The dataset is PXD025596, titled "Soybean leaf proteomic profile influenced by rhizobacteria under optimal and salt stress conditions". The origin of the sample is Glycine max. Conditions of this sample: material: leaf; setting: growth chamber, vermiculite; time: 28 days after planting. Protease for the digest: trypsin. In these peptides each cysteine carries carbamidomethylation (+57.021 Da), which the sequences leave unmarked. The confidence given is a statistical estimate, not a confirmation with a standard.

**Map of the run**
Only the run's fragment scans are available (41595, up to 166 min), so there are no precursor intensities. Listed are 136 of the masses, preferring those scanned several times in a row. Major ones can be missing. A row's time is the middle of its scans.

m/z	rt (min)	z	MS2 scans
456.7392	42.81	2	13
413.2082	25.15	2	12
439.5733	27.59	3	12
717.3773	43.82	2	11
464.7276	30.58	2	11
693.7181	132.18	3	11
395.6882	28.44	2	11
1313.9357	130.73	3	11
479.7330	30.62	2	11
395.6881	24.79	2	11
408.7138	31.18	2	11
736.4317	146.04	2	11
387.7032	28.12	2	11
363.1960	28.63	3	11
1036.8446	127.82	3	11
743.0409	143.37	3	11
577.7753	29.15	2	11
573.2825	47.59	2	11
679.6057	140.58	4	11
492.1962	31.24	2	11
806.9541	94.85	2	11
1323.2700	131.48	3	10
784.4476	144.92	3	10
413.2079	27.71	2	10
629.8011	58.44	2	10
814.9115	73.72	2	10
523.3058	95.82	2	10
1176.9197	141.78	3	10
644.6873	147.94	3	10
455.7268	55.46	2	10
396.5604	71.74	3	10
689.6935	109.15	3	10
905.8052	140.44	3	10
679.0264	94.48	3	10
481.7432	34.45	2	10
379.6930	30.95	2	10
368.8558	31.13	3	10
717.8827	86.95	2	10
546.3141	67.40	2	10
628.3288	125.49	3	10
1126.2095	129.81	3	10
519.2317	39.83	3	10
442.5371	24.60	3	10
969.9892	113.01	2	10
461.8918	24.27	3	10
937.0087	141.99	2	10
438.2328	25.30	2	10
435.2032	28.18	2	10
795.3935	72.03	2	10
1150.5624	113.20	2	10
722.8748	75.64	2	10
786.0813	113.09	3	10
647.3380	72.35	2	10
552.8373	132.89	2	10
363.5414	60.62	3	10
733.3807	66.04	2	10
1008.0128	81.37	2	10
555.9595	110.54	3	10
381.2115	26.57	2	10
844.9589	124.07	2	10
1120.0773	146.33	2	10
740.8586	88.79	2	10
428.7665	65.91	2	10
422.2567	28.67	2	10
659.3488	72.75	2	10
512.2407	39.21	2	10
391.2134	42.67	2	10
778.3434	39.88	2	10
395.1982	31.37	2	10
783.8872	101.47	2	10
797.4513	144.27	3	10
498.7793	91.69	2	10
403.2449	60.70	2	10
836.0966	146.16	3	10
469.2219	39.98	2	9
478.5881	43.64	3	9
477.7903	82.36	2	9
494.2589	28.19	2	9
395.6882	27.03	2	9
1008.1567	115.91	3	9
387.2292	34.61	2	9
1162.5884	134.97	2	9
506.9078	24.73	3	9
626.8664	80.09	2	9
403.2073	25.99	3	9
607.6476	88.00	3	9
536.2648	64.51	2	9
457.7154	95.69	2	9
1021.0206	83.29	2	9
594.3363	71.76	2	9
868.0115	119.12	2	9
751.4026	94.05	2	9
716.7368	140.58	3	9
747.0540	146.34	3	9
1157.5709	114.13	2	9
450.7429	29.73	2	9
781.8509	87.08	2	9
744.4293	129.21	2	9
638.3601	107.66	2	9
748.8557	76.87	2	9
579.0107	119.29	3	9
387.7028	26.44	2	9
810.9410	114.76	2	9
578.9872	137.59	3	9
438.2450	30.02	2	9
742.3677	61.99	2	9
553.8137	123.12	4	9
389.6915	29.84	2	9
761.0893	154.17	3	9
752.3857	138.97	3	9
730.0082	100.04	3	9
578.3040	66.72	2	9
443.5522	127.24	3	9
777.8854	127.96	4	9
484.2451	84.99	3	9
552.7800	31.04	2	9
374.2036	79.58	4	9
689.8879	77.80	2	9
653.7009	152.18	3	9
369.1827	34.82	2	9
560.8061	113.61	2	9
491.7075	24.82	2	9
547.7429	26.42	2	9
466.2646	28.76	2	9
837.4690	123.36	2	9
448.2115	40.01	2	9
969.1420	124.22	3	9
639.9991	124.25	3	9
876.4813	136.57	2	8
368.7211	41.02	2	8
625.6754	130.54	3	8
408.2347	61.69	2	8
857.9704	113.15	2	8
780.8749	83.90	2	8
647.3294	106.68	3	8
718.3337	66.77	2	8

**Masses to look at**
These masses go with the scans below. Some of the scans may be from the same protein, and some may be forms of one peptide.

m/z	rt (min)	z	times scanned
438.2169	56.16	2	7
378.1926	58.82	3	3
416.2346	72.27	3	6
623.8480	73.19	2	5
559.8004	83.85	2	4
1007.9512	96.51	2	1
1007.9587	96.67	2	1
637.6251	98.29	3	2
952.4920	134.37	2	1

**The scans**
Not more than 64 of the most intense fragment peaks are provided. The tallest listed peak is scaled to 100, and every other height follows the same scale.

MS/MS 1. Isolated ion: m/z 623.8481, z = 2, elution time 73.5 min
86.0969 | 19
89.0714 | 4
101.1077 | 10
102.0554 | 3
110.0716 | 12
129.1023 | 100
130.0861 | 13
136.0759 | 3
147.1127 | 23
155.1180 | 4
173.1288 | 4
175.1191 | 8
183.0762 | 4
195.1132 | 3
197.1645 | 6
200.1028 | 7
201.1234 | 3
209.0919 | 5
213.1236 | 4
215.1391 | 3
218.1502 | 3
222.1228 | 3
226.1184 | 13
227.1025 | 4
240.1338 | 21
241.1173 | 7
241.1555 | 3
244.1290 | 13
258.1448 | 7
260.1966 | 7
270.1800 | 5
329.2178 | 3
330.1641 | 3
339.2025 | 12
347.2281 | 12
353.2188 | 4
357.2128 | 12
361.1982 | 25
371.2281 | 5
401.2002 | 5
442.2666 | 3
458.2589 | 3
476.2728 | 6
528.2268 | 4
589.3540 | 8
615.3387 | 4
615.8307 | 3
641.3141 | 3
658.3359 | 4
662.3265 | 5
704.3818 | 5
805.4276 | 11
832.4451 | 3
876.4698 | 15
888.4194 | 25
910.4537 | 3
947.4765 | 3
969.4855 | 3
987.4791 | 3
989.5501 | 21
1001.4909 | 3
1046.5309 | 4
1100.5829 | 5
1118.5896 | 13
Peptide: KELATDIESLK
Match confidence: 0.99
Not ruled out: none
Ion assignments:
86.0969 | 19 = immonium L/I
89.0714 | 4 = ?
101.1077 | 10 = a1+
102.0554 | 3 = immonium E
110.0716 | 12 = ?
129.1023 | 100 = y1-H2O+
130.0861 | 13 = y1-NH3+
136.0759 | 3 = ?
147.1127 | 23 = y1+
155.1180 | 4 = ?
173.1288 | 4 = internal SL-CO
175.1191 | 8 = ?
183.0762 | 4 = ?
195.1132 | 3 = ?
197.1645 | 6 = ?
200.1028 | 7 = ?
201.1234 | 3 = internal SL
209.0919 | 5 = ?
213.1236 | 4 = ?
215.1391 | 3 = ?
218.1502 | 3 = ?
222.1228 | 3 = ?
226.1184 | 13 = ?
227.1025 | 4 = ?
240.1338 | 21 = b2-H2O+
241.1173 | 7 = b2-NH3+
241.1555 | 3 = ?
244.1290 | 13 = ?
258.1448 | 7 = b2+
260.1966 | 7 = y2+
270.1800 | 5 = ?
329.2178 | 3 = y3-H2O+
330.1641 | 3 = internal TDI
339.2025 | 12 = ?
347.2281 | 12 = y3+
353.2188 | 4 = b3-H2O+
357.2128 | 12 = ?
361.1982 | 25 = ?
371.2281 | 5 = b3+
401.2002 | 5 = internal LATD
442.2666 | 3 = b4+
458.2589 | 3 = y4-H2O+
476.2728 | 6 = y4+
528.2268 | 4 = ?
589.3540 | 8 = y5+
615.3387 | 4 = precursor-NH3++
615.8307 | 3 = ?
641.3141 | 3 = b6-NH3+
658.3359 | 4 = b6+
662.3265 | 5 = ?
704.3818 | 5 = y6+
805.4276 | 11 = y7+
832.4451 | 3 = ?
876.4698 | 15 = y8+
888.4194 | 25 = ?
910.4537 | 3 = ?
947.4765 | 3 = ?
969.4855 | 3 = b9-H2O+
987.4791 | 3 = ?
989.5501 | 21 = y9+
1001.4909 | 3 = ?
1046.5309 | 4 = ?
1100.5829 | 5 = b10+
1118.5896 | 13 = y10+

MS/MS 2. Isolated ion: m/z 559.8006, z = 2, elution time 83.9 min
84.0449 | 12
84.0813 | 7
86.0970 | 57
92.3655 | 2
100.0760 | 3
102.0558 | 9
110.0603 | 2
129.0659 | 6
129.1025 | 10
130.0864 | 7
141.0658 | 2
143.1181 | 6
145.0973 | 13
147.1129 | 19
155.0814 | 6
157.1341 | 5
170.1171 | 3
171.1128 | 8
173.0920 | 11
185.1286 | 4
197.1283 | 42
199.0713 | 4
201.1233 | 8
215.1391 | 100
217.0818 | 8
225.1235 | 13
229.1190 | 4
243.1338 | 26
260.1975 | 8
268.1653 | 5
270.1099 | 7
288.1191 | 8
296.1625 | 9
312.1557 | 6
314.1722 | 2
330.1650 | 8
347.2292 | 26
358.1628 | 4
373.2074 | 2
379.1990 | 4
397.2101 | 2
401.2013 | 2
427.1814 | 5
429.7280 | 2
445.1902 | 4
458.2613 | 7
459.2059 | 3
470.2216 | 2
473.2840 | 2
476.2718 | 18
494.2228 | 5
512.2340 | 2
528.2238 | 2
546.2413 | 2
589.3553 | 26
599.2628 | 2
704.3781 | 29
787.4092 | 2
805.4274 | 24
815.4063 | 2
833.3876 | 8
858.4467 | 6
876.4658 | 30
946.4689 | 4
Relative to scan 1, this peptide measures about 128.10 Da lighter. Recurring here: scan 1's y1+, y2+, y3+, y4+, y5+, y6+, y7+ and y8+. Shifted by that mass: scan 1's b3+ to 243.1338 (b2+ here), b4+ to 314.1722 (b3+ here).
Peptide: ELATDIESLK
Match confidence: 0.99
Not ruled out: none
Ion assignments:
84.0449 | 12 = immonium E-H2O
84.0813 | 7 = immonium K-NH3
86.0970 | 57 = immonium L/I
92.3655 | 2 = ?
100.0760 | 3 = ?
102.0558 | 9 = a1+
110.0603 | 2 = ?
129.0659 | 6 = ?
129.1025 | 10 = y1-H2O+
130.0864 | 7 = y1-NH3+
141.0658 | 2 = ?
143.1181 | 6 = ?
145.0973 | 13 = internal AT-CO
147.1129 | 19 = y1+
155.0814 | 6 = internal AT-H2O
157.1341 | 5 = internal LA-CO
170.1171 | 3 = ?
171.1128 | 8 = ?
173.0920 | 11 = internal AT
185.1286 | 4 = internal LA
197.1283 | 42 = ?
199.0713 | 4 = internal TD-H2O
201.1233 | 8 = internal SL
215.1391 | 100 = a2+
217.0818 | 8 = internal TD
225.1235 | 13 = b2-H2O+
229.1190 | 4 = internal DI
243.1338 | 26 = b2+
260.1975 | 8 = y2+
268.1653 | 5 = ?
270.1099 | 7 = internal ATD-H2O
288.1191 | 8 = internal ATD
296.1625 | 9 = b3-H2O+
312.1557 | 6 = internal TDI-H2O
314.1722 | 2 = b3+
330.1650 | 8 = internal TDI
347.2292 | 26 = y3+
358.1628 | 4 = internal DIE
373.2074 | 2 = ?
379.1990 | 4 = ?
397.2101 | 2 = b4-H2O+
401.2013 | 2 = internal LATD
427.1814 | 5 = ?
429.7280 | 2 = y8-H2O++
445.1902 | 4 = internal DIES
458.2613 | 7 = y4-H2O+
459.2059 | 3 = internal TDIE
470.2216 | 2 = ?
473.2840 | 2 = ?
476.2718 | 18 = y4+
494.2228 | 5 = ?
512.2340 | 2 = b5-H2O+
528.2238 | 2 = ?
546.2413 | 2 = ?
589.3553 | 26 = y5+
599.2628 | 2 = ?
704.3781 | 29 = y6+
787.4092 | 2 = ?
805.4274 | 24 = y7+
815.4063 | 2 = ?
833.3876 | 8 = ?
858.4467 | 6 = ?
876.4658 | 30 = y8+
946.4689 | 4 = ?

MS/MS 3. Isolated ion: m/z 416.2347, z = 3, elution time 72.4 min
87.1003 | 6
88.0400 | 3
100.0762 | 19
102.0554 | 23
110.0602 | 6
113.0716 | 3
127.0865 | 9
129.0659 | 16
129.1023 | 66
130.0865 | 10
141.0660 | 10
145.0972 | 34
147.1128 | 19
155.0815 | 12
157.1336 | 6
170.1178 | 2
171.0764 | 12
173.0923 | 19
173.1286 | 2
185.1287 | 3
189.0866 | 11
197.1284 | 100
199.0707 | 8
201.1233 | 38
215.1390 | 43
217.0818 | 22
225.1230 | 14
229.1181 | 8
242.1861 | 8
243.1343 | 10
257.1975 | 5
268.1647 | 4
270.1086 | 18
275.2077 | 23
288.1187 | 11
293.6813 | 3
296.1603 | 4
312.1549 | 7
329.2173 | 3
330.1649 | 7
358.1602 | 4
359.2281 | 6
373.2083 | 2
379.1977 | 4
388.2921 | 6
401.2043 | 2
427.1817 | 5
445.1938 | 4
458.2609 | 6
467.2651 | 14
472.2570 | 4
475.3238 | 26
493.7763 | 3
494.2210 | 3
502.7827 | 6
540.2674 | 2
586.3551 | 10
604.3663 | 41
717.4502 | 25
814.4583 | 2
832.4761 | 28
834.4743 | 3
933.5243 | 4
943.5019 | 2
Against scan 2, this peptide measures about 128.10 Da heavier. Shared peaks include scan 2's b2+ and y1+. Shifted by that mass: that scan's y2+ to 388.2921 (y3+ here), y3+ to 475.3238 (y4+ here), y4+ to 604.3663 (y5+ here), y5+ to 717.4502 (y6+ here), y6+ to 832.4761 (y7+ here).
Peptide: ELATDIESLKK
Match confidence: 0.99
Not ruled out: none
Ion assignments:
87.1003 | 6 = ?
88.0400 | 3 = immonium D
100.0762 | 19 = ?
102.0554 | 23 = a1+
110.0602 | 6 = ?
113.0716 | 3 = ?
127.0865 | 9 = ?
129.0659 | 16 = ?
129.1023 | 66 = y1-H2O+
130.0865 | 10 = y1-NH3+
141.0660 | 10 = ?
145.0972 | 34 = ?
147.1128 | 19 = y1+
155.0815 | 12 = ?
157.1336 | 6 = ?
170.1178 | 2 = ?
171.0764 | 12 = ?
173.0923 | 19 = ?
173.1286 | 2 = ?
185.1287 | 3 = ?
189.0866 | 11 = ?
197.1284 | 100 = ?
199.0707 | 8 = ?
201.1233 | 38 = ?
215.1390 | 43 = a2+
217.0818 | 22 = ?
225.1230 | 14 = b2-H2O+
229.1181 | 8 = ?
242.1861 | 8 = ?
243.1343 | 10 = b2+
257.1975 | 5 = y2-H2O+
268.1647 | 4 = ?
270.1086 | 18 = internal ATD-H2O
275.2077 | 23 = y2+
288.1187 | 11 = internal ATD
293.6813 | 3 = y5-H2O++
296.1603 | 4 = b3-H2O+
312.1549 | 7 = internal TDI-H2O
329.2173 | 3 = internal SLK
330.1649 | 7 = internal TDI
358.1602 | 4 = internal DIE
359.2281 | 6 = y6++
373.2083 | 2 = ?
379.1977 | 4 = ?
388.2921 | 6 = y3+
401.2043 | 2 = internal LATD
427.1817 | 5 = ?
445.1938 | 4 = internal DIES
458.2609 | 6 = y8-H2O++
467.2651 | 14 = y8++
472.2570 | 4 = ?
475.3238 | 26 = y4+
493.7763 | 3 = y9-H2O++
494.2210 | 3 = ?
502.7827 | 6 = y9++
540.2674 | 2 = ?
586.3551 | 10 = y5-H2O+
604.3663 | 41 = y5+
717.4502 | 25 = y6+
814.4583 | 2 = ?
832.4761 | 28 = y7+
834.4743 | 3 = ?
933.5243 | 4 = y8+
943.5019 | 2 = ?

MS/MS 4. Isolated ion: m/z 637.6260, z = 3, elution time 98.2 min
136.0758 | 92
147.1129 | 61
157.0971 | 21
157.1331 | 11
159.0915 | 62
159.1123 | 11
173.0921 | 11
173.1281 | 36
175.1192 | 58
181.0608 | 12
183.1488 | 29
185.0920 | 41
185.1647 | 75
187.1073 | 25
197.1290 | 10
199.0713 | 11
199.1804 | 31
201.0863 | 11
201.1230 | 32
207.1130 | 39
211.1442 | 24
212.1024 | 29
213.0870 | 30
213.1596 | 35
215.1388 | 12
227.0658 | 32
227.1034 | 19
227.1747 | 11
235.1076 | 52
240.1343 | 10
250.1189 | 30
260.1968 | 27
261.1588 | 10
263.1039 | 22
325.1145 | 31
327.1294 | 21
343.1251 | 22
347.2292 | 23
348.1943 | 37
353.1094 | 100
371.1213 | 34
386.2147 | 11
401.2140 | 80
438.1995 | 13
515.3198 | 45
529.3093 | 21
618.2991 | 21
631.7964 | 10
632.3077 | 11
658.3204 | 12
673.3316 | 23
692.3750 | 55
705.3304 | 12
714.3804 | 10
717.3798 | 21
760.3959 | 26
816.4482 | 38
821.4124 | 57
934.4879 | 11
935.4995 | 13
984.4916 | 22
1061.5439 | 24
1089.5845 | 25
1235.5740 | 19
Peptide: DPNYWDDALEYKPER
Match confidence: 0.99
Not ruled out: none
Ion assignments:
136.0758 | 92 = immonium Y
147.1129 | 61 = ?
157.0971 | 21 = ?
157.1331 | 11 = ?
159.0915 | 62 = immonium W
159.1123 | 11 = ?
173.0921 | 11 = ?
173.1281 | 36 = ?
175.1192 | 58 = y1+
181.0608 | 12 = ?
183.1488 | 29 = ?
185.0920 | 41 = a2+
185.1647 | 75 = ?
187.1073 | 25 = ?
197.1290 | 10 = ?
199.0713 | 11 = ?
199.1804 | 31 = ?
201.0863 | 11 = ?
201.1230 | 32 = ?
207.1130 | 39 = ?
211.1442 | 24 = ?
212.1024 | 29 = ?
213.0870 | 30 = b2+
213.1596 | 35 = ?
215.1388 | 12 = ?
227.0658 | 32 = ?
227.1034 | 19 = ?
227.1747 | 11 = ?
235.1076 | 52 = ?
240.1343 | 10 = ?
250.1189 | 30 = ?
260.1968 | 27 = ?
261.1588 | 10 = ?
263.1039 | 22 = ?
325.1145 | 31 = ?
327.1294 | 21 = b3+
343.1251 | 22 = ?
347.2292 | 23 = ?
348.1943 | 37 = ?
353.1094 | 100 = ?
371.1213 | 34 = ?
386.2147 | 11 = ?
401.2140 | 80 = y3+
438.1995 | 13 = ?
515.3198 | 45 = ?
529.3093 | 21 = y4+
618.2991 | 21 = y10++
631.7964 | 10 = ?
632.3077 | 11 = ?
658.3204 | 12 = ?
673.3316 | 23 = ?
692.3750 | 55 = y5+
705.3304 | 12 = ?
714.3804 | 10 = ?
717.3798 | 21 = ?
760.3959 | 26 = ?
816.4482 | 38 = ?
821.4124 | 57 = y6+
934.4879 | 11 = ?
935.4995 | 13 = ?
984.4916 | 22 = ?
1061.5439 | 24 = ?
1089.5845 | 25 = ?
1235.5740 | 19 = ?

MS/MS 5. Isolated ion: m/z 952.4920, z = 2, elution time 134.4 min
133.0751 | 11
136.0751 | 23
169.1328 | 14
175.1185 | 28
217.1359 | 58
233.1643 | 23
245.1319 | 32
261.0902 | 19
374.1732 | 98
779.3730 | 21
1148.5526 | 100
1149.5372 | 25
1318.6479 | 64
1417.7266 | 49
Peptide: IMELVGLGYTGWFVYR
Match confidence: 0.90
Not ruled out: none
Ion assignments:
133.0751 | 11 = ?
136.0751 | 23 = immonium Y
169.1328 | 14 = ?
175.1185 | 28 = y1+
217.1359 | 58 = a2+
233.1643 | 23 = ?
245.1319 | 32 = b2+
261.0902 | 19 = internal ME
374.1732 | 98 = b3+
779.3730 | 21 = ?
1148.5526 | 100 = y9+
1149.5372 | 25 = ?
1318.6479 | 64 = y11+
1417.7266 | 49 = y12+

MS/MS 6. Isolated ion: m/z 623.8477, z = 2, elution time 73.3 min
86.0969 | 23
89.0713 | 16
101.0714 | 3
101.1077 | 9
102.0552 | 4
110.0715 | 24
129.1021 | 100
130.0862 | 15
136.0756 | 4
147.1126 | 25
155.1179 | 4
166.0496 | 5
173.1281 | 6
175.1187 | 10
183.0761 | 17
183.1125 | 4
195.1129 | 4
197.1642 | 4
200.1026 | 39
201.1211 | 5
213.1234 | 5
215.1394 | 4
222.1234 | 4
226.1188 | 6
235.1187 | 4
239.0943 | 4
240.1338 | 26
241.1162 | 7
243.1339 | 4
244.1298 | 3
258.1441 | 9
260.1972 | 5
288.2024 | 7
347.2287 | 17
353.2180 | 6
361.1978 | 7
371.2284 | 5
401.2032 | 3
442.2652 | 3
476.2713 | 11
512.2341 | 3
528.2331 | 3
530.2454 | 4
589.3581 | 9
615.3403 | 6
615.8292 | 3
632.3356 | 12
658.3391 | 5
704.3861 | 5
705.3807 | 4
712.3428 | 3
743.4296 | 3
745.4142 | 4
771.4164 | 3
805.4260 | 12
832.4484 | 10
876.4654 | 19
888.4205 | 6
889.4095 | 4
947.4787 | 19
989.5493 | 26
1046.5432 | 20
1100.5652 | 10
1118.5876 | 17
Same precursor as scan 1 and at about the same time. The peaks in common include that scan's y3+, y4+, y5+, y6+, y7+, y8+, y9+ and y10+.
Peptide: KELATDIESLK
Match confidence: 0.99
Not ruled out: none
Ion assignments:
86.0969 | 23 = immonium L/I
89.0713 | 16 = ?
101.0714 | 3 = ?
101.1077 | 9 = a1+
102.0552 | 4 = immonium E
110.0715 | 24 = ?
129.1021 | 100 = y1-H2O+
130.0862 | 15 = y1-NH3+
136.0756 | 4 = ?
147.1126 | 25 = y1+
155.1179 | 4 = ?
166.0496 | 5 = ?
173.1281 | 6 = internal SL-CO
175.1187 | 10 = ?
183.0761 | 17 = ?
183.1125 | 4 = internal SL-H2O
195.1129 | 4 = ?
197.1642 | 4 = ?
200.1026 | 39 = ?
201.1211 | 5 = internal SL
213.1234 | 5 = ?
215.1394 | 4 = internal EL-CO
222.1234 | 4 = ?
226.1188 | 6 = ?
235.1187 | 4 = ?
239.0943 | 4 = ?
240.1338 | 26 = b2-H2O+
241.1162 | 7 = b2-NH3+
243.1339 | 4 = internal EL
244.1298 | 3 = ?
258.1441 | 9 = b2+
260.1972 | 5 = y2+
288.2024 | 7 = ?
347.2287 | 17 = y3+
353.2180 | 6 = b3-H2O+
361.1978 | 7 = ?
371.2284 | 5 = b3+
401.2032 | 3 = internal LATD
442.2652 | 3 = b4+
476.2713 | 11 = y4+
512.2341 | 3 = ?
528.2331 | 3 = ?
530.2454 | 4 = ?
589.3581 | 9 = y5+
615.3403 | 6 = precursor-NH3++
615.8292 | 3 = ?
632.3356 | 12 = ?
658.3391 | 5 = b6+
704.3861 | 5 = y6+
705.3807 | 4 = ?
712.3428 | 3 = ?
743.4296 | 3 = a7+
745.4142 | 4 = ?
771.4164 | 3 = b7+
805.4260 | 12 = y7+
832.4484 | 10 = ?
876.4654 | 19 = y8+
888.4205 | 6 = ?
889.4095 | 4 = ?
947.4787 | 19 = ?
989.5493 | 26 = y9+
1046.5432 | 20 = ?
1100.5652 | 10 = ?
1118.5876 | 17 = y10+
Probable co-eluting peptide: AQVDSLSQELR (2+), giving y1+ at 175.1187, b2+ at 200.1026, y2+ at 288.2024, y5+ at 632.3356, y6+ at 745.4142, y7+ at 832.4484, y8+ at 947.4787, y9+ at 1046.5432

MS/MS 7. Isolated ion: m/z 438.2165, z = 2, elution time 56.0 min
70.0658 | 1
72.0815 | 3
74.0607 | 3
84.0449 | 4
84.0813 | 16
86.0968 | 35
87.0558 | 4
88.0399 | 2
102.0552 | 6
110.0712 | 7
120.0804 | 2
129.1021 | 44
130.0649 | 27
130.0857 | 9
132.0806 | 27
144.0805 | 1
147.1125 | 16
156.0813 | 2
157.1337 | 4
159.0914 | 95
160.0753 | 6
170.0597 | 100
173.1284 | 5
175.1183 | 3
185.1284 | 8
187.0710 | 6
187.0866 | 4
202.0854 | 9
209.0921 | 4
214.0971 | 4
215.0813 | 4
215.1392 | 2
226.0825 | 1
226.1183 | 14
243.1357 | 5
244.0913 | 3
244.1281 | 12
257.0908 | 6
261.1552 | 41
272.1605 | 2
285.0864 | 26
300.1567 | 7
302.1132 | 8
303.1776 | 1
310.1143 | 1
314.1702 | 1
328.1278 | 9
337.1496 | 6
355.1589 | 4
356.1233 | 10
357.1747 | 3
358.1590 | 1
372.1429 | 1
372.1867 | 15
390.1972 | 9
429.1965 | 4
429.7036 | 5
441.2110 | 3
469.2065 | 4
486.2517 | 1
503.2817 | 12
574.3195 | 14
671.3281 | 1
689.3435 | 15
Peptide: WDALENK
Match confidence: 0.99
Not ruled out: none
Ion assignments:
70.0658 | 1 = ?
72.0815 | 3 = ?
74.0607 | 3 = ?
84.0449 | 4 = immonium E-H2O
84.0813 | 16 = immonium K-NH3
86.0968 | 35 = immonium L/I
87.0558 | 4 = immonium N
88.0399 | 2 = immonium D
102.0552 | 6 = immonium E
110.0712 | 7 = ?
120.0804 | 2 = ?
129.1021 | 44 = y1-H2O+
130.0649 | 27 = ?
130.0857 | 9 = y1-NH3+
132.0806 | 27 = ?
144.0805 | 1 = ?
147.1125 | 16 = y1+
156.0813 | 2 = ?
157.1337 | 4 = internal AL-CO
159.0914 | 95 = immonium W
160.0753 | 6 = ?
170.0597 | 100 = ?
173.1284 | 5 = ?
175.1183 | 3 = ?
185.1284 | 8 = internal AL
187.0710 | 6 = internal DA
187.0866 | 4 = ?
202.0854 | 9 = ?
209.0921 | 4 = ?
214.0971 | 4 = ?
215.0813 | 4 = ?
215.1392 | 2 = ?
226.0825 | 1 = internal EN-H2O
226.1183 | 14 = ?
243.1357 | 5 = y4-H2O++
244.0913 | 3 = internal EN
244.1281 | 12 = y2-NH3+
257.0908 | 6 = ?
261.1552 | 41 = y2+
272.1605 | 2 = ?
285.0864 | 26 = ?
300.1567 | 7 = internal DAL
302.1132 | 8 = b2+
303.1776 | 1 = ?
310.1143 | 1 = ?
314.1702 | 1 = internal ALE
328.1278 | 9 = ?
337.1496 | 6 = ?
355.1589 | 4 = ?
356.1233 | 10 = ?
357.1747 | 3 = internal LEN
358.1590 | 1 = ?
372.1429 | 1 = ?
372.1867 | 15 = y3-H2O+
390.1972 | 9 = y3+
429.1965 | 4 = internal DALE
429.7036 | 5 = precursor-NH3++
441.2110 | 3 = ?
469.2065 | 4 = ?
486.2517 | 1 = y4-NH3+
503.2817 | 12 = y4+
574.3195 | 14 = y5+
671.3281 | 1 = y6-H2O+
689.3435 | 15 = y6+

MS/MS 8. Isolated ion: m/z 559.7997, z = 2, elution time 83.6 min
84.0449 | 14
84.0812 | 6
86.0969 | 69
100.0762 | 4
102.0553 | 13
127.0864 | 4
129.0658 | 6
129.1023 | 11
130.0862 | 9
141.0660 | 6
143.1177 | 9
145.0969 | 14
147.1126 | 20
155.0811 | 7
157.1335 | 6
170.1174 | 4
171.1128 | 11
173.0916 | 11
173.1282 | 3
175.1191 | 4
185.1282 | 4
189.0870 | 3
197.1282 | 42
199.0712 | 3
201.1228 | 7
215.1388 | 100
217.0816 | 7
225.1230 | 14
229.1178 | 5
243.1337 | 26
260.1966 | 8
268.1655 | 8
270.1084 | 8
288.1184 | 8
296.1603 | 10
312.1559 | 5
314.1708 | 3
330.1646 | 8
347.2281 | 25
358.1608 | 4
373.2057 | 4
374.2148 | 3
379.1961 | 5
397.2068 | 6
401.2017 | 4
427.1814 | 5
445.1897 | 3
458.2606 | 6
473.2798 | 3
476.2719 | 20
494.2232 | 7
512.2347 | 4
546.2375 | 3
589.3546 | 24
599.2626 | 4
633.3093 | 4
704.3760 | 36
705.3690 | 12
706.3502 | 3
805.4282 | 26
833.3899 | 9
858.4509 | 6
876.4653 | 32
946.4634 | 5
Same precursor as scan 2 and at about the same time. The peaks in common include that scan's y1+, y2+, y3+, y4+, y5+, y6+, y7+ and y8+.
Peptide: ELATDIESLK
Match confidence: 0.99
Not ruled out: none
Ion assignments:
84.0449 | 14 = immonium E-H2O
84.0812 | 6 = immonium K-NH3
86.0969 | 69 = immonium L/I
100.0762 | 4 = ?
102.0553 | 13 = a1+
127.0864 | 4 = ?
129.0658 | 6 = ?
129.1023 | 11 = y1-H2O+
130.0862 | 9 = y1-NH3+
141.0660 | 6 = ?
143.1177 | 9 = ?
145.0969 | 14 = internal AT-CO
147.1126 | 20 = y1+
155.0811 | 7 = internal AT-H2O
157.1335 | 6 = internal LA-CO
170.1174 | 4 = ?
171.1128 | 11 = ?
173.0916 | 11 = internal AT
173.1282 | 3 = internal SL-CO
175.1191 | 4 = ?
185.1282 | 4 = internal LA
189.0870 | 3 = internal TD-CO
197.1282 | 42 = ?
199.0712 | 3 = internal TD-H2O
201.1228 | 7 = internal SL
215.1388 | 100 = a2+
217.0816 | 7 = internal TD
225.1230 | 14 = b2-H2O+
229.1178 | 5 = internal DI
243.1337 | 26 = b2+
260.1966 | 8 = y2+
268.1655 | 8 = ?
270.1084 | 8 = internal ATD-H2O
288.1184 | 8 = internal ATD
296.1603 | 10 = b3-H2O+
312.1559 | 5 = internal TDI-H2O
314.1708 | 3 = b3+
330.1646 | 8 = internal TDI
347.2281 | 25 = y3+
358.1608 | 4 = internal DIE
373.2057 | 4 = ?
374.2148 | 3 = ?
379.1961 | 5 = ?
397.2068 | 6 = b4-H2O+
401.2017 | 4 = internal LATD
427.1814 | 5 = ?
445.1897 | 3 = internal DIES
458.2606 | 6 = y4-H2O+
473.2798 | 3 = ?
476.2719 | 20 = y4+
494.2232 | 7 = ?
512.2347 | 4 = b5-H2O+
546.2375 | 3 = ?
589.3546 | 24 = y5+
599.2626 | 4 = ?
633.3093 | 4 = ?
704.3760 | 36 = y6+
705.3690 | 12 = ?
706.3502 | 3 = ?
805.4282 | 26 = y7+
833.3899 | 9 = ?
858.4509 | 6 = y8-H2O+
876.4653 | 32 = y8+
946.4634 | 5 = ?
Probable co-eluting peptide: VALEACVQAR (2+), giving b2+ at 171.1128, y1+ at 175.1191, y3+ at 374.2148, y4+ at 473.2798, y5+ at 633.3093, y7+ at 833.3899

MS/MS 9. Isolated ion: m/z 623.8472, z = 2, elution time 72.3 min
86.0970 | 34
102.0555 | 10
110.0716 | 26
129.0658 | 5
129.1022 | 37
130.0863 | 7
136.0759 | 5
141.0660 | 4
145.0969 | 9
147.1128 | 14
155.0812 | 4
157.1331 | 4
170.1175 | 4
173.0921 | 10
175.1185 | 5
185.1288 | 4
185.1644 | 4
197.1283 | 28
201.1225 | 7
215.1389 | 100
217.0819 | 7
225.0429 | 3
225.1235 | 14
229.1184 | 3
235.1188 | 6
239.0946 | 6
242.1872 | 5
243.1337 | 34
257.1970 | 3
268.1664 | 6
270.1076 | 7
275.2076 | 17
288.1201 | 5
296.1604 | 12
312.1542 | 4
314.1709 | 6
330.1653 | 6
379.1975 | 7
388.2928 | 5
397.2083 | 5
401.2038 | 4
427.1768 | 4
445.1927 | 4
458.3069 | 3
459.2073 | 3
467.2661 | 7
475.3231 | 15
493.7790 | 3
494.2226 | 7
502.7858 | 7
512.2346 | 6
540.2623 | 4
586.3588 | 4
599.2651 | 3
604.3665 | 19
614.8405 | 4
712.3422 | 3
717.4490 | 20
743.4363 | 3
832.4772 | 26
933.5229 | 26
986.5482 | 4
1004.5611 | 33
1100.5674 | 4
The same neutral mass as scan 3, at another charge and at about the same time. The peaks in common include scan 3's y3+, y4+, y5+, y6+, y7+, y8+, y8++ and y9++.
Peptide: ELATDIESLKK
Match confidence: 0.99
Not ruled out: none
Ion assignments:
86.0970 | 34 = immonium L/I
102.0555 | 10 = a1+
110.0716 | 26 = ?
129.0658 | 5 = ?
129.1022 | 37 = y1-H2O+
130.0863 | 7 = y1-NH3+
136.0759 | 5 = ?
141.0660 | 4 = ?
145.0969 | 9 = internal AT-CO
147.1128 | 14 = y1+
155.0812 | 4 = internal AT-H2O
157.1331 | 4 = internal LA-CO
170.1175 | 4 = ?
173.0921 | 10 = internal AT
175.1185 | 5 = ?
185.1288 | 4 = internal LA
185.1644 | 4 = ?
197.1283 | 28 = ?
201.1225 | 7 = internal SL
215.1389 | 100 = a2+
217.0819 | 7 = internal TD
225.0429 | 3 = ?
225.1235 | 14 = b2-H2O+
229.1184 | 3 = internal DI
235.1188 | 6 = ?
239.0946 | 6 = ?
242.1872 | 5 = internal LK
243.1337 | 34 = b2+
257.1970 | 3 = y2-H2O+
268.1664 | 6 = ?
270.1076 | 7 = internal ATD-H2O
275.2076 | 17 = y2+
288.1201 | 5 = internal ATD
296.1604 | 12 = b3-H2O+
312.1542 | 4 = internal TDI-H2O
314.1709 | 6 = b3+
330.1653 | 6 = internal TDI
379.1975 | 7 = ?
388.2928 | 5 = y3+
397.2083 | 5 = b4-H2O+
401.2038 | 4 = internal LATD
427.1768 | 4 = ?
445.1927 | 4 = internal DIES
458.3069 | 3 = ?
459.2073 | 3 = internal TDIE
467.2661 | 7 = y8++
475.3231 | 15 = y4+
493.7790 | 3 = y9-H2O++
494.2226 | 7 = ?
502.7858 | 7 = y9++
512.2346 | 6 = b5-H2O+
540.2623 | 4 = ?
586.3588 | 4 = y5-H2O+
599.2651 | 3 = ?
604.3665 | 19 = y5+
614.8405 | 4 = precursor-H2O++
712.3422 | 3 = ?
717.4490 | 20 = y6+
743.4363 | 3 = ?
832.4772 | 26 = y7+
933.5229 | 26 = y8+
986.5482 | 4 = y9-H2O+
1004.5611 | 33 = y9+
1100.5674 | 4 = ?

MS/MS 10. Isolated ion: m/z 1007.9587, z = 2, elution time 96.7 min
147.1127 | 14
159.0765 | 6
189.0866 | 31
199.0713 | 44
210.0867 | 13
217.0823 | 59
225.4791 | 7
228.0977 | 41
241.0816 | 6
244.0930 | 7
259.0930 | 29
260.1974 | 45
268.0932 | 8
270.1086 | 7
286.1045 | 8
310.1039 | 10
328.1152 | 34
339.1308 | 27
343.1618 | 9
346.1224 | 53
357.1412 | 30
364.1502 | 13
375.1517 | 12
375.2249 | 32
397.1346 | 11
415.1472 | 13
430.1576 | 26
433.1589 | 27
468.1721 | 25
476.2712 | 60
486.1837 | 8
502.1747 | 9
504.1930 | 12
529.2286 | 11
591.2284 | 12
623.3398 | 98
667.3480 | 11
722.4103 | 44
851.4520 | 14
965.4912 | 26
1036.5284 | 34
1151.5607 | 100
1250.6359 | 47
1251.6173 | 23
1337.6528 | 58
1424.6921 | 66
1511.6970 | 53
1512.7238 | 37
Peptide: ASSEESSSVDANEVFTDLK
Match confidence: 0.99
Not ruled out: none
Ion assignments:
147.1127 | 14 = y1+
159.0765 | 6 = b2+
189.0866 | 31 = internal SE-CO
199.0713 | 44 = internal SE-H2O
210.0867 | 13 = ?
217.0823 | 59 = internal SE
225.4791 | 7 = ?
228.0977 | 41 = b3-H2O+
241.0816 | 6 = internal EE-H2O
244.0930 | 7 = internal NE
259.0930 | 29 = internal EE
260.1974 | 45 = y2+
268.0932 | 8 = ?
270.1086 | 7 = ?
286.1045 | 8 = ?
310.1039 | 10 = ?
328.1152 | 34 = internal SEE-H2O
339.1308 | 27 = ?
343.1618 | 9 = internal NEV
346.1224 | 53 = internal SEE
357.1412 | 30 = b4-H2O+
364.1502 | 13 = internal FTD
375.1517 | 12 = b4+
375.2249 | 32 = y3+
397.1346 | 11 = ?
415.1472 | 13 = ?
430.1576 | 26 = internal DANE
433.1589 | 27 = internal SSEE
468.1721 | 25 = ?
476.2712 | 60 = y4+
486.1837 | 8 = b5-H2O+
502.1747 | 9 = ?
504.1930 | 12 = b5+
529.2286 | 11 = ?
591.2284 | 12 = b6+
623.3398 | 98 = y5+
667.3480 | 11 = ?
722.4103 | 44 = y6+
851.4520 | 14 = y7+
965.4912 | 26 = y8+
1036.5284 | 34 = y9+
1151.5607 | 100 = y10+
1250.6359 | 47 = y11+
1251.6173 | 23 = ?
1337.6528 | 58 = y12+
1424.6921 | 66 = y13+
1511.6970 | 53 = ?
1512.7238 | 37 = ?

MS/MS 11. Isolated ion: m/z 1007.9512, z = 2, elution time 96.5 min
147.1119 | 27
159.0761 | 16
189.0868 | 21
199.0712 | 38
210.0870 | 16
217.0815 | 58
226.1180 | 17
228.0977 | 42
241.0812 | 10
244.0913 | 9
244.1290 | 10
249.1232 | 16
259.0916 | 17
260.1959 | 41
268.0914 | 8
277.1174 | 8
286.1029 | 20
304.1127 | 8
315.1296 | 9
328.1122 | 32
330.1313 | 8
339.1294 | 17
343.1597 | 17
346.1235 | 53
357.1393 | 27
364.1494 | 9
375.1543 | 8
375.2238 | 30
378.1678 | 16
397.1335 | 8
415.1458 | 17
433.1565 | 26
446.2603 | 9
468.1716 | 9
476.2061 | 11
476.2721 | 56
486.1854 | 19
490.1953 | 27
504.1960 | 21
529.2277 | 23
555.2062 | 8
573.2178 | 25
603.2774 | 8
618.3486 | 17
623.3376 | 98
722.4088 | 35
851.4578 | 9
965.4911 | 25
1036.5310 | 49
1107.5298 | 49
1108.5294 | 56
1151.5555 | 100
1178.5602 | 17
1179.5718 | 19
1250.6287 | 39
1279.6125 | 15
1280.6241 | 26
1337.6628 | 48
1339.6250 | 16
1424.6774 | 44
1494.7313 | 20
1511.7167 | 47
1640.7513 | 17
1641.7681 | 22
Same precursor as scan 10 and at about the same time. Recurring here: that scan's y6+, y7+, y8+, y9+, y10+, y11+, y12+ and y13+.
Peptide: ASSEESSSVDANEVFTDLK
Match confidence: 0.90
Not ruled out: none
Ion assignments:
147.1119 | 27 = y1+
159.0761 | 16 = b2+
189.0868 | 21 = internal SE-CO
199.0712 | 38 = internal SE-H2O
210.0870 | 16 = ?
217.0815 | 58 = internal SE
226.1180 | 17 = ?
228.0977 | 42 = b3-H2O+
241.0812 | 10 = internal EE-H2O
244.0913 | 9 = internal NE
244.1290 | 10 = ?
249.1232 | 16 = internal FT
259.0916 | 17 = internal EE
260.1959 | 41 = y2+
268.0914 | 8 = ?
277.1174 | 8 = ?
286.1029 | 20 = internal SSE-H2O
304.1127 | 8 = internal SSE
315.1296 | 9 = internal ANE
328.1122 | 32 = internal SEE-H2O
330.1313 | 8 = ?
339.1294 | 17 = ?
343.1597 | 17 = internal NEV
346.1235 | 53 = internal SEE
357.1393 | 27 = b4-H2O+
364.1494 | 9 = internal FTD
375.1543 | 8 = b4+
375.2238 | 30 = y3+
378.1678 | 16 = ?
397.1335 | 8 = ?
415.1458 | 17 = ?
433.1565 | 26 = internal SSEE
446.2603 | 9 = ?
468.1716 | 9 = ?
476.2061 | 11 = ?
476.2721 | 56 = y4+
486.1854 | 19 = b5-H2O+
490.1953 | 27 = ?
504.1960 | 21 = b5+
529.2277 | 23 = ?
555.2062 | 8 = ?
573.2178 | 25 = b6-H2O+
603.2774 | 8 = ?
618.3486 | 17 = ?
623.3376 | 98 = y5+
722.4088 | 35 = y6+
851.4578 | 9 = y7+
965.4911 | 25 = y8+
1036.5310 | 49 = y9+
1107.5298 | 49 = ?
1108.5294 | 56 = ?
1151.5555 | 100 = y10+
1178.5602 | 17 = ?
1179.5718 | 19 = ?
1250.6287 | 39 = y11+
1279.6125 | 15 = ?
1280.6241 | 26 = ?
1337.6628 | 48 = y12+
1339.6250 | 16 = ?
1424.6774 | 44 = y13+
1494.7313 | 20 = ?
1511.7167 | 47 = y14+
1640.7513 | 17 = y15+
1641.7681 | 22 = y15+ M+1
Probable co-eluting peptide: AATFETLTAPYNDTAAVEK (2+), giving b3+ at 244.1290, y4+ at 446.2603, y6+ at 618.3486, y10+ at 1107.5298, y11+ at 1178.5602, y12+ at 1279.6125

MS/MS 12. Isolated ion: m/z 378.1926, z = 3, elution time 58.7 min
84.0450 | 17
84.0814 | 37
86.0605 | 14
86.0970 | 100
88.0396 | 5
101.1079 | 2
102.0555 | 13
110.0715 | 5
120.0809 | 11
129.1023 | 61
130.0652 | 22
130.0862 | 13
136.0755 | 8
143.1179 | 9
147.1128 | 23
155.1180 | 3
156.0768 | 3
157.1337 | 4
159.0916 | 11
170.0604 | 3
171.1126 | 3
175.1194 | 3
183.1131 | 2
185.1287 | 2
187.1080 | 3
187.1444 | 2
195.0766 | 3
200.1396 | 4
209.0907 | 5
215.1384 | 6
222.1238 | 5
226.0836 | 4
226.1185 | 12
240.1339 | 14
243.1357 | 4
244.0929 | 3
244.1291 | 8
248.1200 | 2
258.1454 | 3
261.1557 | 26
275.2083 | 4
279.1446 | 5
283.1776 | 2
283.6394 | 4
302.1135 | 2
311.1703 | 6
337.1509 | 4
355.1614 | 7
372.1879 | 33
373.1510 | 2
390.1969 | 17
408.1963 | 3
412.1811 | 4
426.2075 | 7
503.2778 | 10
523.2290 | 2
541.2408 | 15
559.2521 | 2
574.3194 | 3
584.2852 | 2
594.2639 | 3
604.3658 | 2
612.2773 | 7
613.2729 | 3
Relative to scan 7, the neutral mass is about 257.14 Da heavier. Shared peaks include scan 7's y1+, y2+, y3+, y4+ and y5+. Moved by the same mass: that scan's b2+ to 559.2521 (b4+ here).
Peptide: EKWDALENK
Match confidence: 0.99
Not ruled out: none
Ion assignments:
84.0450 | 17 = immonium E-H2O
84.0814 | 37 = immonium K-NH3
86.0605 | 14 = ?
86.0970 | 100 = immonium L/I
88.0396 | 5 = immonium D
101.1079 | 2 = immonium K
102.0555 | 13 = a1+
110.0715 | 5 = ?
120.0809 | 11 = ?
129.1023 | 61 = y1-H2O+
130.0652 | 22 = ?
130.0862 | 13 = y1-NH3+
136.0755 | 8 = ?
143.1179 | 9 = ?
147.1128 | 23 = y1+
155.1180 | 3 = ?
156.0768 | 3 = ?
157.1337 | 4 = internal AL-CO
159.0916 | 11 = immonium W
170.0604 | 3 = ?
171.1126 | 3 = ?
175.1194 | 3 = ?
183.1131 | 2 = ?
185.1287 | 2 = internal AL
187.1080 | 3 = ?
187.1444 | 2 = ?
195.0766 | 3 = ?
200.1396 | 4 = ?
209.0907 | 5 = ?
215.1384 | 6 = ?
222.1238 | 5 = ?
226.0836 | 4 = internal EN-H2O
226.1185 | 12 = ?
240.1339 | 14 = b2-H2O+
243.1357 | 4 = y4-H2O++
244.0929 | 3 = internal EN
244.1291 | 8 = y2-NH3+
248.1200 | 2 = ?
258.1454 | 3 = b2+
261.1557 | 26 = y2+
275.2083 | 4 = ?
279.1446 | 5 = ?
283.1776 | 2 = ?
283.6394 | 4 = ?
302.1135 | 2 = internal WD
311.1703 | 6 = ?
337.1509 | 4 = ?
355.1614 | 7 = ?
372.1879 | 33 = b6++
373.1510 | 2 = internal WDA
390.1969 | 17 = y3+
408.1963 | 3 = ?
412.1811 | 4 = ?
426.2075 | 7 = b3-H2O+
503.2778 | 10 = y4+
523.2290 | 2 = ?
541.2408 | 15 = b4-H2O+
559.2521 | 2 = b4+
574.3194 | 3 = y5+
584.2852 | 2 = ?
594.2639 | 3 = ?
604.3658 | 2 = ?
612.2773 | 7 = b5-H2O+
613.2729 | 3 = ?

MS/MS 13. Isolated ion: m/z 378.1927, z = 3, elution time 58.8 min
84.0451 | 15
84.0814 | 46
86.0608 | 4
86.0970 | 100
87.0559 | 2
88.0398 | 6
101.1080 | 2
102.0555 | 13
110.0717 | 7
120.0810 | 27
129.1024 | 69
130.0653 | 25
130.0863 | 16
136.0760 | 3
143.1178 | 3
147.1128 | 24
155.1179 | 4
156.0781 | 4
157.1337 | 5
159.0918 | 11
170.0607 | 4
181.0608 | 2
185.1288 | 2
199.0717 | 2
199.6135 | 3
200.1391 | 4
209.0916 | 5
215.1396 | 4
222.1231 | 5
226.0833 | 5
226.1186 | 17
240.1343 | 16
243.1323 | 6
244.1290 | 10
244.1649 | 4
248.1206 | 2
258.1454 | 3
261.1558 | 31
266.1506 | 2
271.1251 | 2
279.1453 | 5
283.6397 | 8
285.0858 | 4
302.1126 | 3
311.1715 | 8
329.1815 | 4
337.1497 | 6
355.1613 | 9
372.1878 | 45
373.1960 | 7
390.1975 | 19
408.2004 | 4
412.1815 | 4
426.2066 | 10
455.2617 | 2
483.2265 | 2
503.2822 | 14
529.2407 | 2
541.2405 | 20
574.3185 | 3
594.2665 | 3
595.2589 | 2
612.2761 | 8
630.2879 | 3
Same precursor as scan 12 and at about the same time. Shared peaks include that scan's b2+, b6++, y1+, y2+, y3+, y4+ and y5+.
Peptide: EKWDALENK
Match confidence: 0.99
Not ruled out: none
Ion assignments:
84.0451 | 15 = immonium E-H2O
84.0814 | 46 = immonium K-NH3
86.0608 | 4 = ?
86.0970 | 100 = immonium L/I
87.0559 | 2 = immonium N
88.0398 | 6 = immonium D
101.1080 | 2 = immonium K
102.0555 | 13 = a1+
110.0717 | 7 = ?
120.0810 | 27 = ?
129.1024 | 69 = y1-H2O+
130.0653 | 25 = ?
130.0863 | 16 = y1-NH3+
136.0760 | 3 = ?
143.1178 | 3 = ?
147.1128 | 24 = y1+
155.1179 | 4 = ?
156.0781 | 4 = ?
157.1337 | 5 = internal AL-CO
159.0918 | 11 = immonium W
170.0607 | 4 = ?
181.0608 | 2 = ?
185.1288 | 2 = internal AL
199.0717 | 2 = ?
199.6135 | 3 = ?
200.1391 | 4 = ?
209.0916 | 5 = ?
215.1396 | 4 = internal LE-CO
222.1231 | 5 = ?
226.0833 | 5 = ?
226.1186 | 17 = ?
240.1343 | 16 = b2-H2O+
243.1323 | 6 = internal LE
244.1290 | 10 = y2-NH3+
244.1649 | 4 = ?
248.1206 | 2 = ?
258.1454 | 3 = b2+
261.1558 | 31 = y2+
266.1506 | 2 = ?
271.1251 | 2 = b4-H2O++
279.1453 | 5 = ?
283.6397 | 8 = ?
285.0858 | 4 = ?
302.1126 | 3 = internal WD
311.1715 | 8 = ?
329.1815 | 4 = ?
337.1497 | 6 = ?
355.1613 | 9 = ?
372.1878 | 45 = b6++
373.1960 | 7 = ?
390.1975 | 19 = y3+
408.2004 | 4 = ?
412.1815 | 4 = ?
426.2066 | 10 = ?
455.2617 | 2 = ?
483.2265 | 2 = ?
503.2822 | 14 = y4+
529.2407 | 2 = ?
541.2405 | 20 = b4-H2O+
574.3185 | 3 = y5+
594.2665 | 3 = ?
595.2589 | 2 = ?
612.2761 | 8 = b5-H2O+
630.2879 | 3 = b5+

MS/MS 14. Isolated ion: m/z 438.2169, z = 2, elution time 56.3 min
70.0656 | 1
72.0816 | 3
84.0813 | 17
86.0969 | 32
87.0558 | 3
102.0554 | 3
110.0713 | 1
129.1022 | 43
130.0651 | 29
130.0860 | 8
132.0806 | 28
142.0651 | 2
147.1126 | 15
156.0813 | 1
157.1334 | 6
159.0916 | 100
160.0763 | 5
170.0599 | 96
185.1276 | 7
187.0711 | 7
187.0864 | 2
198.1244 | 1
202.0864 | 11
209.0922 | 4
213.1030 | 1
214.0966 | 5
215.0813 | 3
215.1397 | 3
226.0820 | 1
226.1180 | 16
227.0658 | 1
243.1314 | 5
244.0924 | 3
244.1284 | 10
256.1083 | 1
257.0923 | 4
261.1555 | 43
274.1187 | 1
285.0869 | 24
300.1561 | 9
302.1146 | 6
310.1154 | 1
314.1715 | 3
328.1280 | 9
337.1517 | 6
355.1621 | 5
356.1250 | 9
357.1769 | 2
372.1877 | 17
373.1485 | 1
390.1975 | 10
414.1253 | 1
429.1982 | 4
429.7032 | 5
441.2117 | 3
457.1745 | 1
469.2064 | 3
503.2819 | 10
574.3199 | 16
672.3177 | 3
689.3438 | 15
The same precursor as scan 7 and at about the same time. Shared peaks include scan 7's b2+, y1+, y2+, y3+, y4+, y5+ and y6+.
Peptide: WDALENK
Match confidence: 0.99
Not ruled out: none
Ion assignments:
70.0656 | 1 = ?
72.0816 | 3 = ?
84.0813 | 17 = immonium K-NH3
86.0969 | 32 = immonium L/I
87.0558 | 3 = immonium N
102.0554 | 3 = immonium E
110.0713 | 1 = ?
129.1022 | 43 = y1-H2O+
130.0651 | 29 = ?
130.0860 | 8 = y1-NH3+
132.0806 | 28 = ?
142.0651 | 2 = ?
147.1126 | 15 = y1+
156.0813 | 1 = ?
157.1334 | 6 = internal AL-CO
159.0916 | 100 = immonium W
160.0763 | 5 = ?
170.0599 | 96 = ?
185.1276 | 7 = internal AL
187.0711 | 7 = internal DA
187.0864 | 2 = ?
198.1244 | 1 = ?
202.0864 | 11 = ?
209.0922 | 4 = ?
213.1030 | 1 = ?
214.0966 | 5 = ?
215.0813 | 3 = ?
215.1397 | 3 = internal LE-CO
226.0820 | 1 = internal EN-H2O
226.1180 | 16 = ?
227.0658 | 1 = ?
243.1314 | 5 = internal LE
244.0924 | 3 = internal EN
244.1284 | 10 = y2-NH3+
256.1083 | 1 = ?
257.0923 | 4 = ?
261.1555 | 43 = y2+
274.1187 | 1 = a2+
285.0869 | 24 = ?
300.1561 | 9 = internal DAL
302.1146 | 6 = b2+
310.1154 | 1 = ?
314.1715 | 3 = internal ALE
328.1280 | 9 = ?
337.1517 | 6 = ?
355.1621 | 5 = ?
356.1250 | 9 = ?
357.1769 | 2 = internal LEN
372.1877 | 17 = y3-H2O+
373.1485 | 1 = b3+
390.1975 | 10 = y3+
414.1253 | 1 = ?
429.1982 | 4 = internal DALE
429.7032 | 5 = precursor-NH3++
441.2117 | 3 = ?
457.1745 | 1 = ?
469.2064 | 3 = ?
503.2819 | 10 = y4+
574.3199 | 16 = y5+
672.3177 | 3 = y6-NH3+
689.3438 | 15 = y6+

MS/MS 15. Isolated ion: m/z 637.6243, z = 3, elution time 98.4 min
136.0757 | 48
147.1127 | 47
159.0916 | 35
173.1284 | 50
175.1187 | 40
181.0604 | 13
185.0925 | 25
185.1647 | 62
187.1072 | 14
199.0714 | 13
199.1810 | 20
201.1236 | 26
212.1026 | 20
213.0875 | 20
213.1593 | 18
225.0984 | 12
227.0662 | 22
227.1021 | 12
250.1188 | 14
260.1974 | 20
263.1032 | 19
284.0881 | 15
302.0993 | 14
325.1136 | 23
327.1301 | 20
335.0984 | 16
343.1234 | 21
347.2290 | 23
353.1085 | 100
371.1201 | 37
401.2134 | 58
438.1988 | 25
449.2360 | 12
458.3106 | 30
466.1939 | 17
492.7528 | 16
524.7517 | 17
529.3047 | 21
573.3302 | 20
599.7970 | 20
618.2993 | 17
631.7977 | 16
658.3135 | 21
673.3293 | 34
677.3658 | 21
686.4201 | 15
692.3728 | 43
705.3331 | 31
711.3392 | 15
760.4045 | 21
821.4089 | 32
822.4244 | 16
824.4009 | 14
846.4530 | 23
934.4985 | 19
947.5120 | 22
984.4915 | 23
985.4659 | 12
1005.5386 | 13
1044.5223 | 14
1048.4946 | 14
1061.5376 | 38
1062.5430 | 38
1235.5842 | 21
The same precursor as scan 4 and at about the same time. The peaks in common include that scan's b2+, b3+, y1+, y3+, y4+, y5+, y6+ and y10++.
Peptide: DPNYWDDALEYKPER
Match confidence: 0.99
Not ruled out: none
Ion assignments:
136.0757 | 48 = immonium Y
147.1127 | 47 = ?
159.0916 | 35 = immonium W
173.1284 | 50 = ?
175.1187 | 40 = y1+
181.0604 | 13 = ?
185.0925 | 25 = a2+
185.1647 | 62 = ?
187.1072 | 14 = ?
199.0714 | 13 = ?
199.1810 | 20 = ?
201.1236 | 26 = ?
212.1026 | 20 = ?
213.0875 | 20 = b2+
213.1593 | 18 = ?
225.0984 | 12 = ?
227.0662 | 22 = ?
227.1021 | 12 = ?
250.1188 | 14 = ?
260.1974 | 20 = ?
263.1032 | 19 = ?
284.0881 | 15 = ?
302.0993 | 14 = internal DDA
325.1136 | 23 = ?
327.1301 | 20 = b3+
335.0984 | 16 = ?
343.1234 | 21 = ?
347.2290 | 23 = ?
353.1085 | 100 = ?
371.1201 | 37 = ?
401.2134 | 58 = y3+
438.1988 | 25 = ?
449.2360 | 12 = ?
458.3106 | 30 = ?
466.1939 | 17 = ?
492.7528 | 16 = ?
524.7517 | 17 = ?
529.3047 | 21 = y4+
573.3302 | 20 = ?
599.7970 | 20 = ?
618.2993 | 17 = y10++
631.7977 | 16 = ?
658.3135 | 21 = ?
673.3293 | 34 = ?
677.3658 | 21 = ?
686.4201 | 15 = ?
692.3728 | 43 = y5+
705.3331 | 31 = ?
711.3392 | 15 = y11++
760.4045 | 21 = ?
821.4089 | 32 = y6+
822.4244 | 16 = ?
824.4009 | 14 = ?
846.4530 | 23 = ?
934.4985 | 19 = y7+
947.5120 | 22 = ?
984.4915 | 23 = ?
985.4659 | 12 = ?
1005.5386 | 13 = y8+
1044.5223 | 14 = ?
1048.4946 | 14 = ?
1061.5376 | 38 = ?
1062.5430 | 38 = ?
1235.5842 | 21 = y10+

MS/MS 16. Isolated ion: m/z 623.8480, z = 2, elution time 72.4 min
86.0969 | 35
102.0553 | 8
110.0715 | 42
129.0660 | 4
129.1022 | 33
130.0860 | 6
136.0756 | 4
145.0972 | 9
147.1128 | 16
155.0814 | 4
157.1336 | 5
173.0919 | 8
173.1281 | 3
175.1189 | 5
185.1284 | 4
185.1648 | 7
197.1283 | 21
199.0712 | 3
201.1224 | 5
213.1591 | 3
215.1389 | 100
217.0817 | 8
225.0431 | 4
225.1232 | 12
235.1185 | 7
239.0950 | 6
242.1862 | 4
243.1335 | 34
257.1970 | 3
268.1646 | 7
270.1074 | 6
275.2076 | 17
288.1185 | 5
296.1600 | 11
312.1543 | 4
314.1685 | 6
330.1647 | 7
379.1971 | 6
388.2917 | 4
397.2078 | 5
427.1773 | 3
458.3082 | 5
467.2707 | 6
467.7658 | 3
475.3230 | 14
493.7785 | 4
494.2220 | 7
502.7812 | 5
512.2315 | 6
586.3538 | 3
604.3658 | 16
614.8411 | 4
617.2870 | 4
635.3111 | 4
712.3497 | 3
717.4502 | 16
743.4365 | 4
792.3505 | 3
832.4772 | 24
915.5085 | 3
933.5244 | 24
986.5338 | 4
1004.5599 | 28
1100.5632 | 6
The same neutral mass as scan 3, in a different charge state and at about the same time. Shared peaks include scan 3's y3+, y4+, y5+, y6+, y7+, y8+, y8++ and y9++.
Peptide: ELATDIESLKK
Match confidence: 0.99
Not ruled out: none
Ion assignments:
86.0969 | 35 = immonium L/I
102.0553 | 8 = a1+
110.0715 | 42 = ?
129.0660 | 4 = ?
129.1022 | 33 = y1-H2O+
130.0860 | 6 = y1-NH3+
136.0756 | 4 = ?
145.0972 | 9 = internal AT-CO
147.1128 | 16 = y1+
155.0814 | 4 = internal AT-H2O
157.1336 | 5 = internal LA-CO
173.0919 | 8 = internal AT
173.1281 | 3 = internal SL-CO
175.1189 | 5 = ?
185.1284 | 4 = internal LA
185.1648 | 7 = ?
197.1283 | 21 = ?
199.0712 | 3 = internal TD-H2O
201.1224 | 5 = internal SL
213.1591 | 3 = ?
215.1389 | 100 = a2+
217.0817 | 8 = internal TD
225.0431 | 4 = ?
225.1232 | 12 = b2-H2O+
235.1185 | 7 = ?
239.0950 | 6 = ?
242.1862 | 4 = internal LK
243.1335 | 34 = b2+
257.1970 | 3 = y2-H2O+
268.1646 | 7 = ?
270.1074 | 6 = internal ATD-H2O
275.2076 | 17 = y2+
288.1185 | 5 = internal ATD
296.1600 | 11 = b3-H2O+
312.1543 | 4 = internal TDI-H2O
314.1685 | 6 = b3+
330.1647 | 7 = internal TDI
379.1971 | 6 = ?
388.2917 | 4 = y3+
397.2078 | 5 = b4-H2O+
427.1773 | 3 = ?
458.3082 | 5 = ?
467.2707 | 6 = y8++
467.7658 | 3 = ?
475.3230 | 14 = y4+
493.7785 | 4 = y9-H2O++
494.2220 | 7 = ?
502.7812 | 5 = y9++
512.2315 | 6 = b5-H2O+
586.3538 | 3 = y5-H2O+
604.3658 | 16 = y5+
614.8411 | 4 = precursor-H2O++
617.2870 | 4 = ?
635.3111 | 4 = ?
712.3497 | 3 = ?
717.4502 | 16 = y6+
743.4365 | 4 = ?
792.3505 | 3 = ?
832.4772 | 24 = y7+
915.5085 | 3 = y8-H2O+
933.5244 | 24 = y8+
986.5338 | 4 = ?
1004.5599 | 28 = y9+
1100.5632 | 6 = ?

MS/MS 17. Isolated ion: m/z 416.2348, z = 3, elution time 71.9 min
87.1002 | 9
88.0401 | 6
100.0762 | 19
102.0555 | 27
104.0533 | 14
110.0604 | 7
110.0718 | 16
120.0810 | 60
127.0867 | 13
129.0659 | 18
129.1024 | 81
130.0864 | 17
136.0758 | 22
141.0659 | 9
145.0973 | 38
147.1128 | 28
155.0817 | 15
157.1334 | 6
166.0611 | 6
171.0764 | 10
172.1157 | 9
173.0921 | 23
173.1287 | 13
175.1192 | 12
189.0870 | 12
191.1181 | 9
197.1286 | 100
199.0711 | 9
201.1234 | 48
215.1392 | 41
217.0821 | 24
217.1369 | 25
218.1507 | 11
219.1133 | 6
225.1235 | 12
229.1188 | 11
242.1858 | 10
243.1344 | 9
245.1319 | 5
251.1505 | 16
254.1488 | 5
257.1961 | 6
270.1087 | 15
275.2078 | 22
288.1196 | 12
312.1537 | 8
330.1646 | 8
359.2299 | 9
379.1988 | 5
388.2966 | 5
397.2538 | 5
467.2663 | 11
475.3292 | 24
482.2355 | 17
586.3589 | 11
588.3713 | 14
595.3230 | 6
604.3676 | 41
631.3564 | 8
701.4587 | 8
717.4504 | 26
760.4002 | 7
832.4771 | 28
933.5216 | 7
Same precursor as scan 3 and at about the same time. Recurring here: that scan's y3+, y4+, y5+, y6+, y6++, y7+, y8+ and y8++.
Peptide: ELATDIESLKK
Match confidence: 0.99
Not ruled out: none
Ion assignments:
87.1002 | 9 = ?
88.0401 | 6 = immonium D
100.0762 | 19 = ?
102.0555 | 27 = a1+
104.0533 | 14 = ?
110.0604 | 7 = ?
110.0718 | 16 = ?
120.0810 | 60 = ?
127.0867 | 13 = ?
129.0659 | 18 = ?
129.1024 | 81 = y1-H2O+
130.0864 | 17 = y1-NH3+
136.0758 | 22 = ?
141.0659 | 9 = ?
145.0973 | 38 = ?
147.1128 | 28 = y1+
155.0817 | 15 = ?
157.1334 | 6 = ?
166.0611 | 6 = ?
171.0764 | 10 = ?
172.1157 | 9 = ?
173.0921 | 23 = ?
173.1287 | 13 = ?
175.1192 | 12 = ?
189.0870 | 12 = ?
191.1181 | 9 = ?
197.1286 | 100 = ?
199.0711 | 9 = ?
201.1234 | 48 = ?
215.1392 | 41 = a2+
217.0821 | 24 = ?
217.1369 | 25 = ?
218.1507 | 11 = ?
219.1133 | 6 = ?
225.1235 | 12 = b2-H2O+
229.1188 | 11 = ?
242.1858 | 10 = ?
243.1344 | 9 = b2+
245.1319 | 5 = ?
251.1505 | 16 = ?
254.1488 | 5 = ?
257.1961 | 6 = y2-H2O+
270.1087 | 15 = internal ATD-H2O
275.2078 | 22 = y2+
288.1196 | 12 = internal ATD
312.1537 | 8 = internal TDI-H2O
330.1646 | 8 = internal TDI
359.2299 | 9 = y6++
379.1988 | 5 = ?
388.2966 | 5 = y3+
397.2538 | 5 = ?
467.2663 | 11 = y8++
475.3292 | 24 = y4+
482.2355 | 17 = ?
586.3589 | 11 = y5-H2O+
588.3713 | 14 = ?
595.3230 | 6 = ?
604.3676 | 41 = y5+
631.3564 | 8 = ?
701.4587 | 8 = ?
717.4504 | 26 = y6+
760.4002 | 7 = ?
832.4771 | 28 = y7+
933.5216 | 7 = y8+

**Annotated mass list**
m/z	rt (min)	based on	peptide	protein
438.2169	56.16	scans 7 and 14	WDALENK	Cyanobacterial aminoacyl-tRNA synthetase CAAD domain-containing protein (I1MKN8)
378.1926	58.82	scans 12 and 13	EKWDALENK	Cyanobacterial aminoacyl-tRNA synthetase CAAD domain-containing protein (I1MKN8)
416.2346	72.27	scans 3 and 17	ELATDIESLKK	Cyanobacterial aminoacyl-tRNA synthetase CAAD domain-containing protein (I1MKN8)
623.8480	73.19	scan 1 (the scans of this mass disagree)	KELATDIESLK	Cyanobacterial aminoacyl-tRNA synthetase CAAD domain-containing protein (I1MKN8)
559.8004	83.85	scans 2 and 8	ELATDIESLK	Cyanobacterial aminoacyl-tRNA synthetase CAAD domain-containing protein (I1MKN8)
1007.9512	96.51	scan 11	ASSEESSSVDANEVFTDLK	Cyanobacterial aminoacyl-tRNA synthetase CAAD domain-containing protein (I1MKN8)
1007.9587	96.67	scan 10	ASSEESSSVDANEVFTDLK	Cyanobacterial aminoacyl-tRNA synthetase CAAD domain-containing protein (I1MKN8)
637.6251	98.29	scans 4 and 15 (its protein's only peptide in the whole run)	DPNYWDDALEYKPER	CYP93E1 (rests on one peptide)
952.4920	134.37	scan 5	IMELVGLGYTGWFVYR	Cyanobacterial aminoacyl-tRNA synthetase CAAD domain-containing protein (I1MKN8)

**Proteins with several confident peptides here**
- Scans 1, 2, 3, 5, 6, 7, 8, 9, 10, 11, 12, 13, 14, 16 and 17: 7 peptides of Cyanobacterial aminoacyl-tRNA synthetase CAAD domain-containing protein (LOC100775367, I1MKN8). These scans cover residues 62-89, 122-137 and 146-157 of its 163 residues.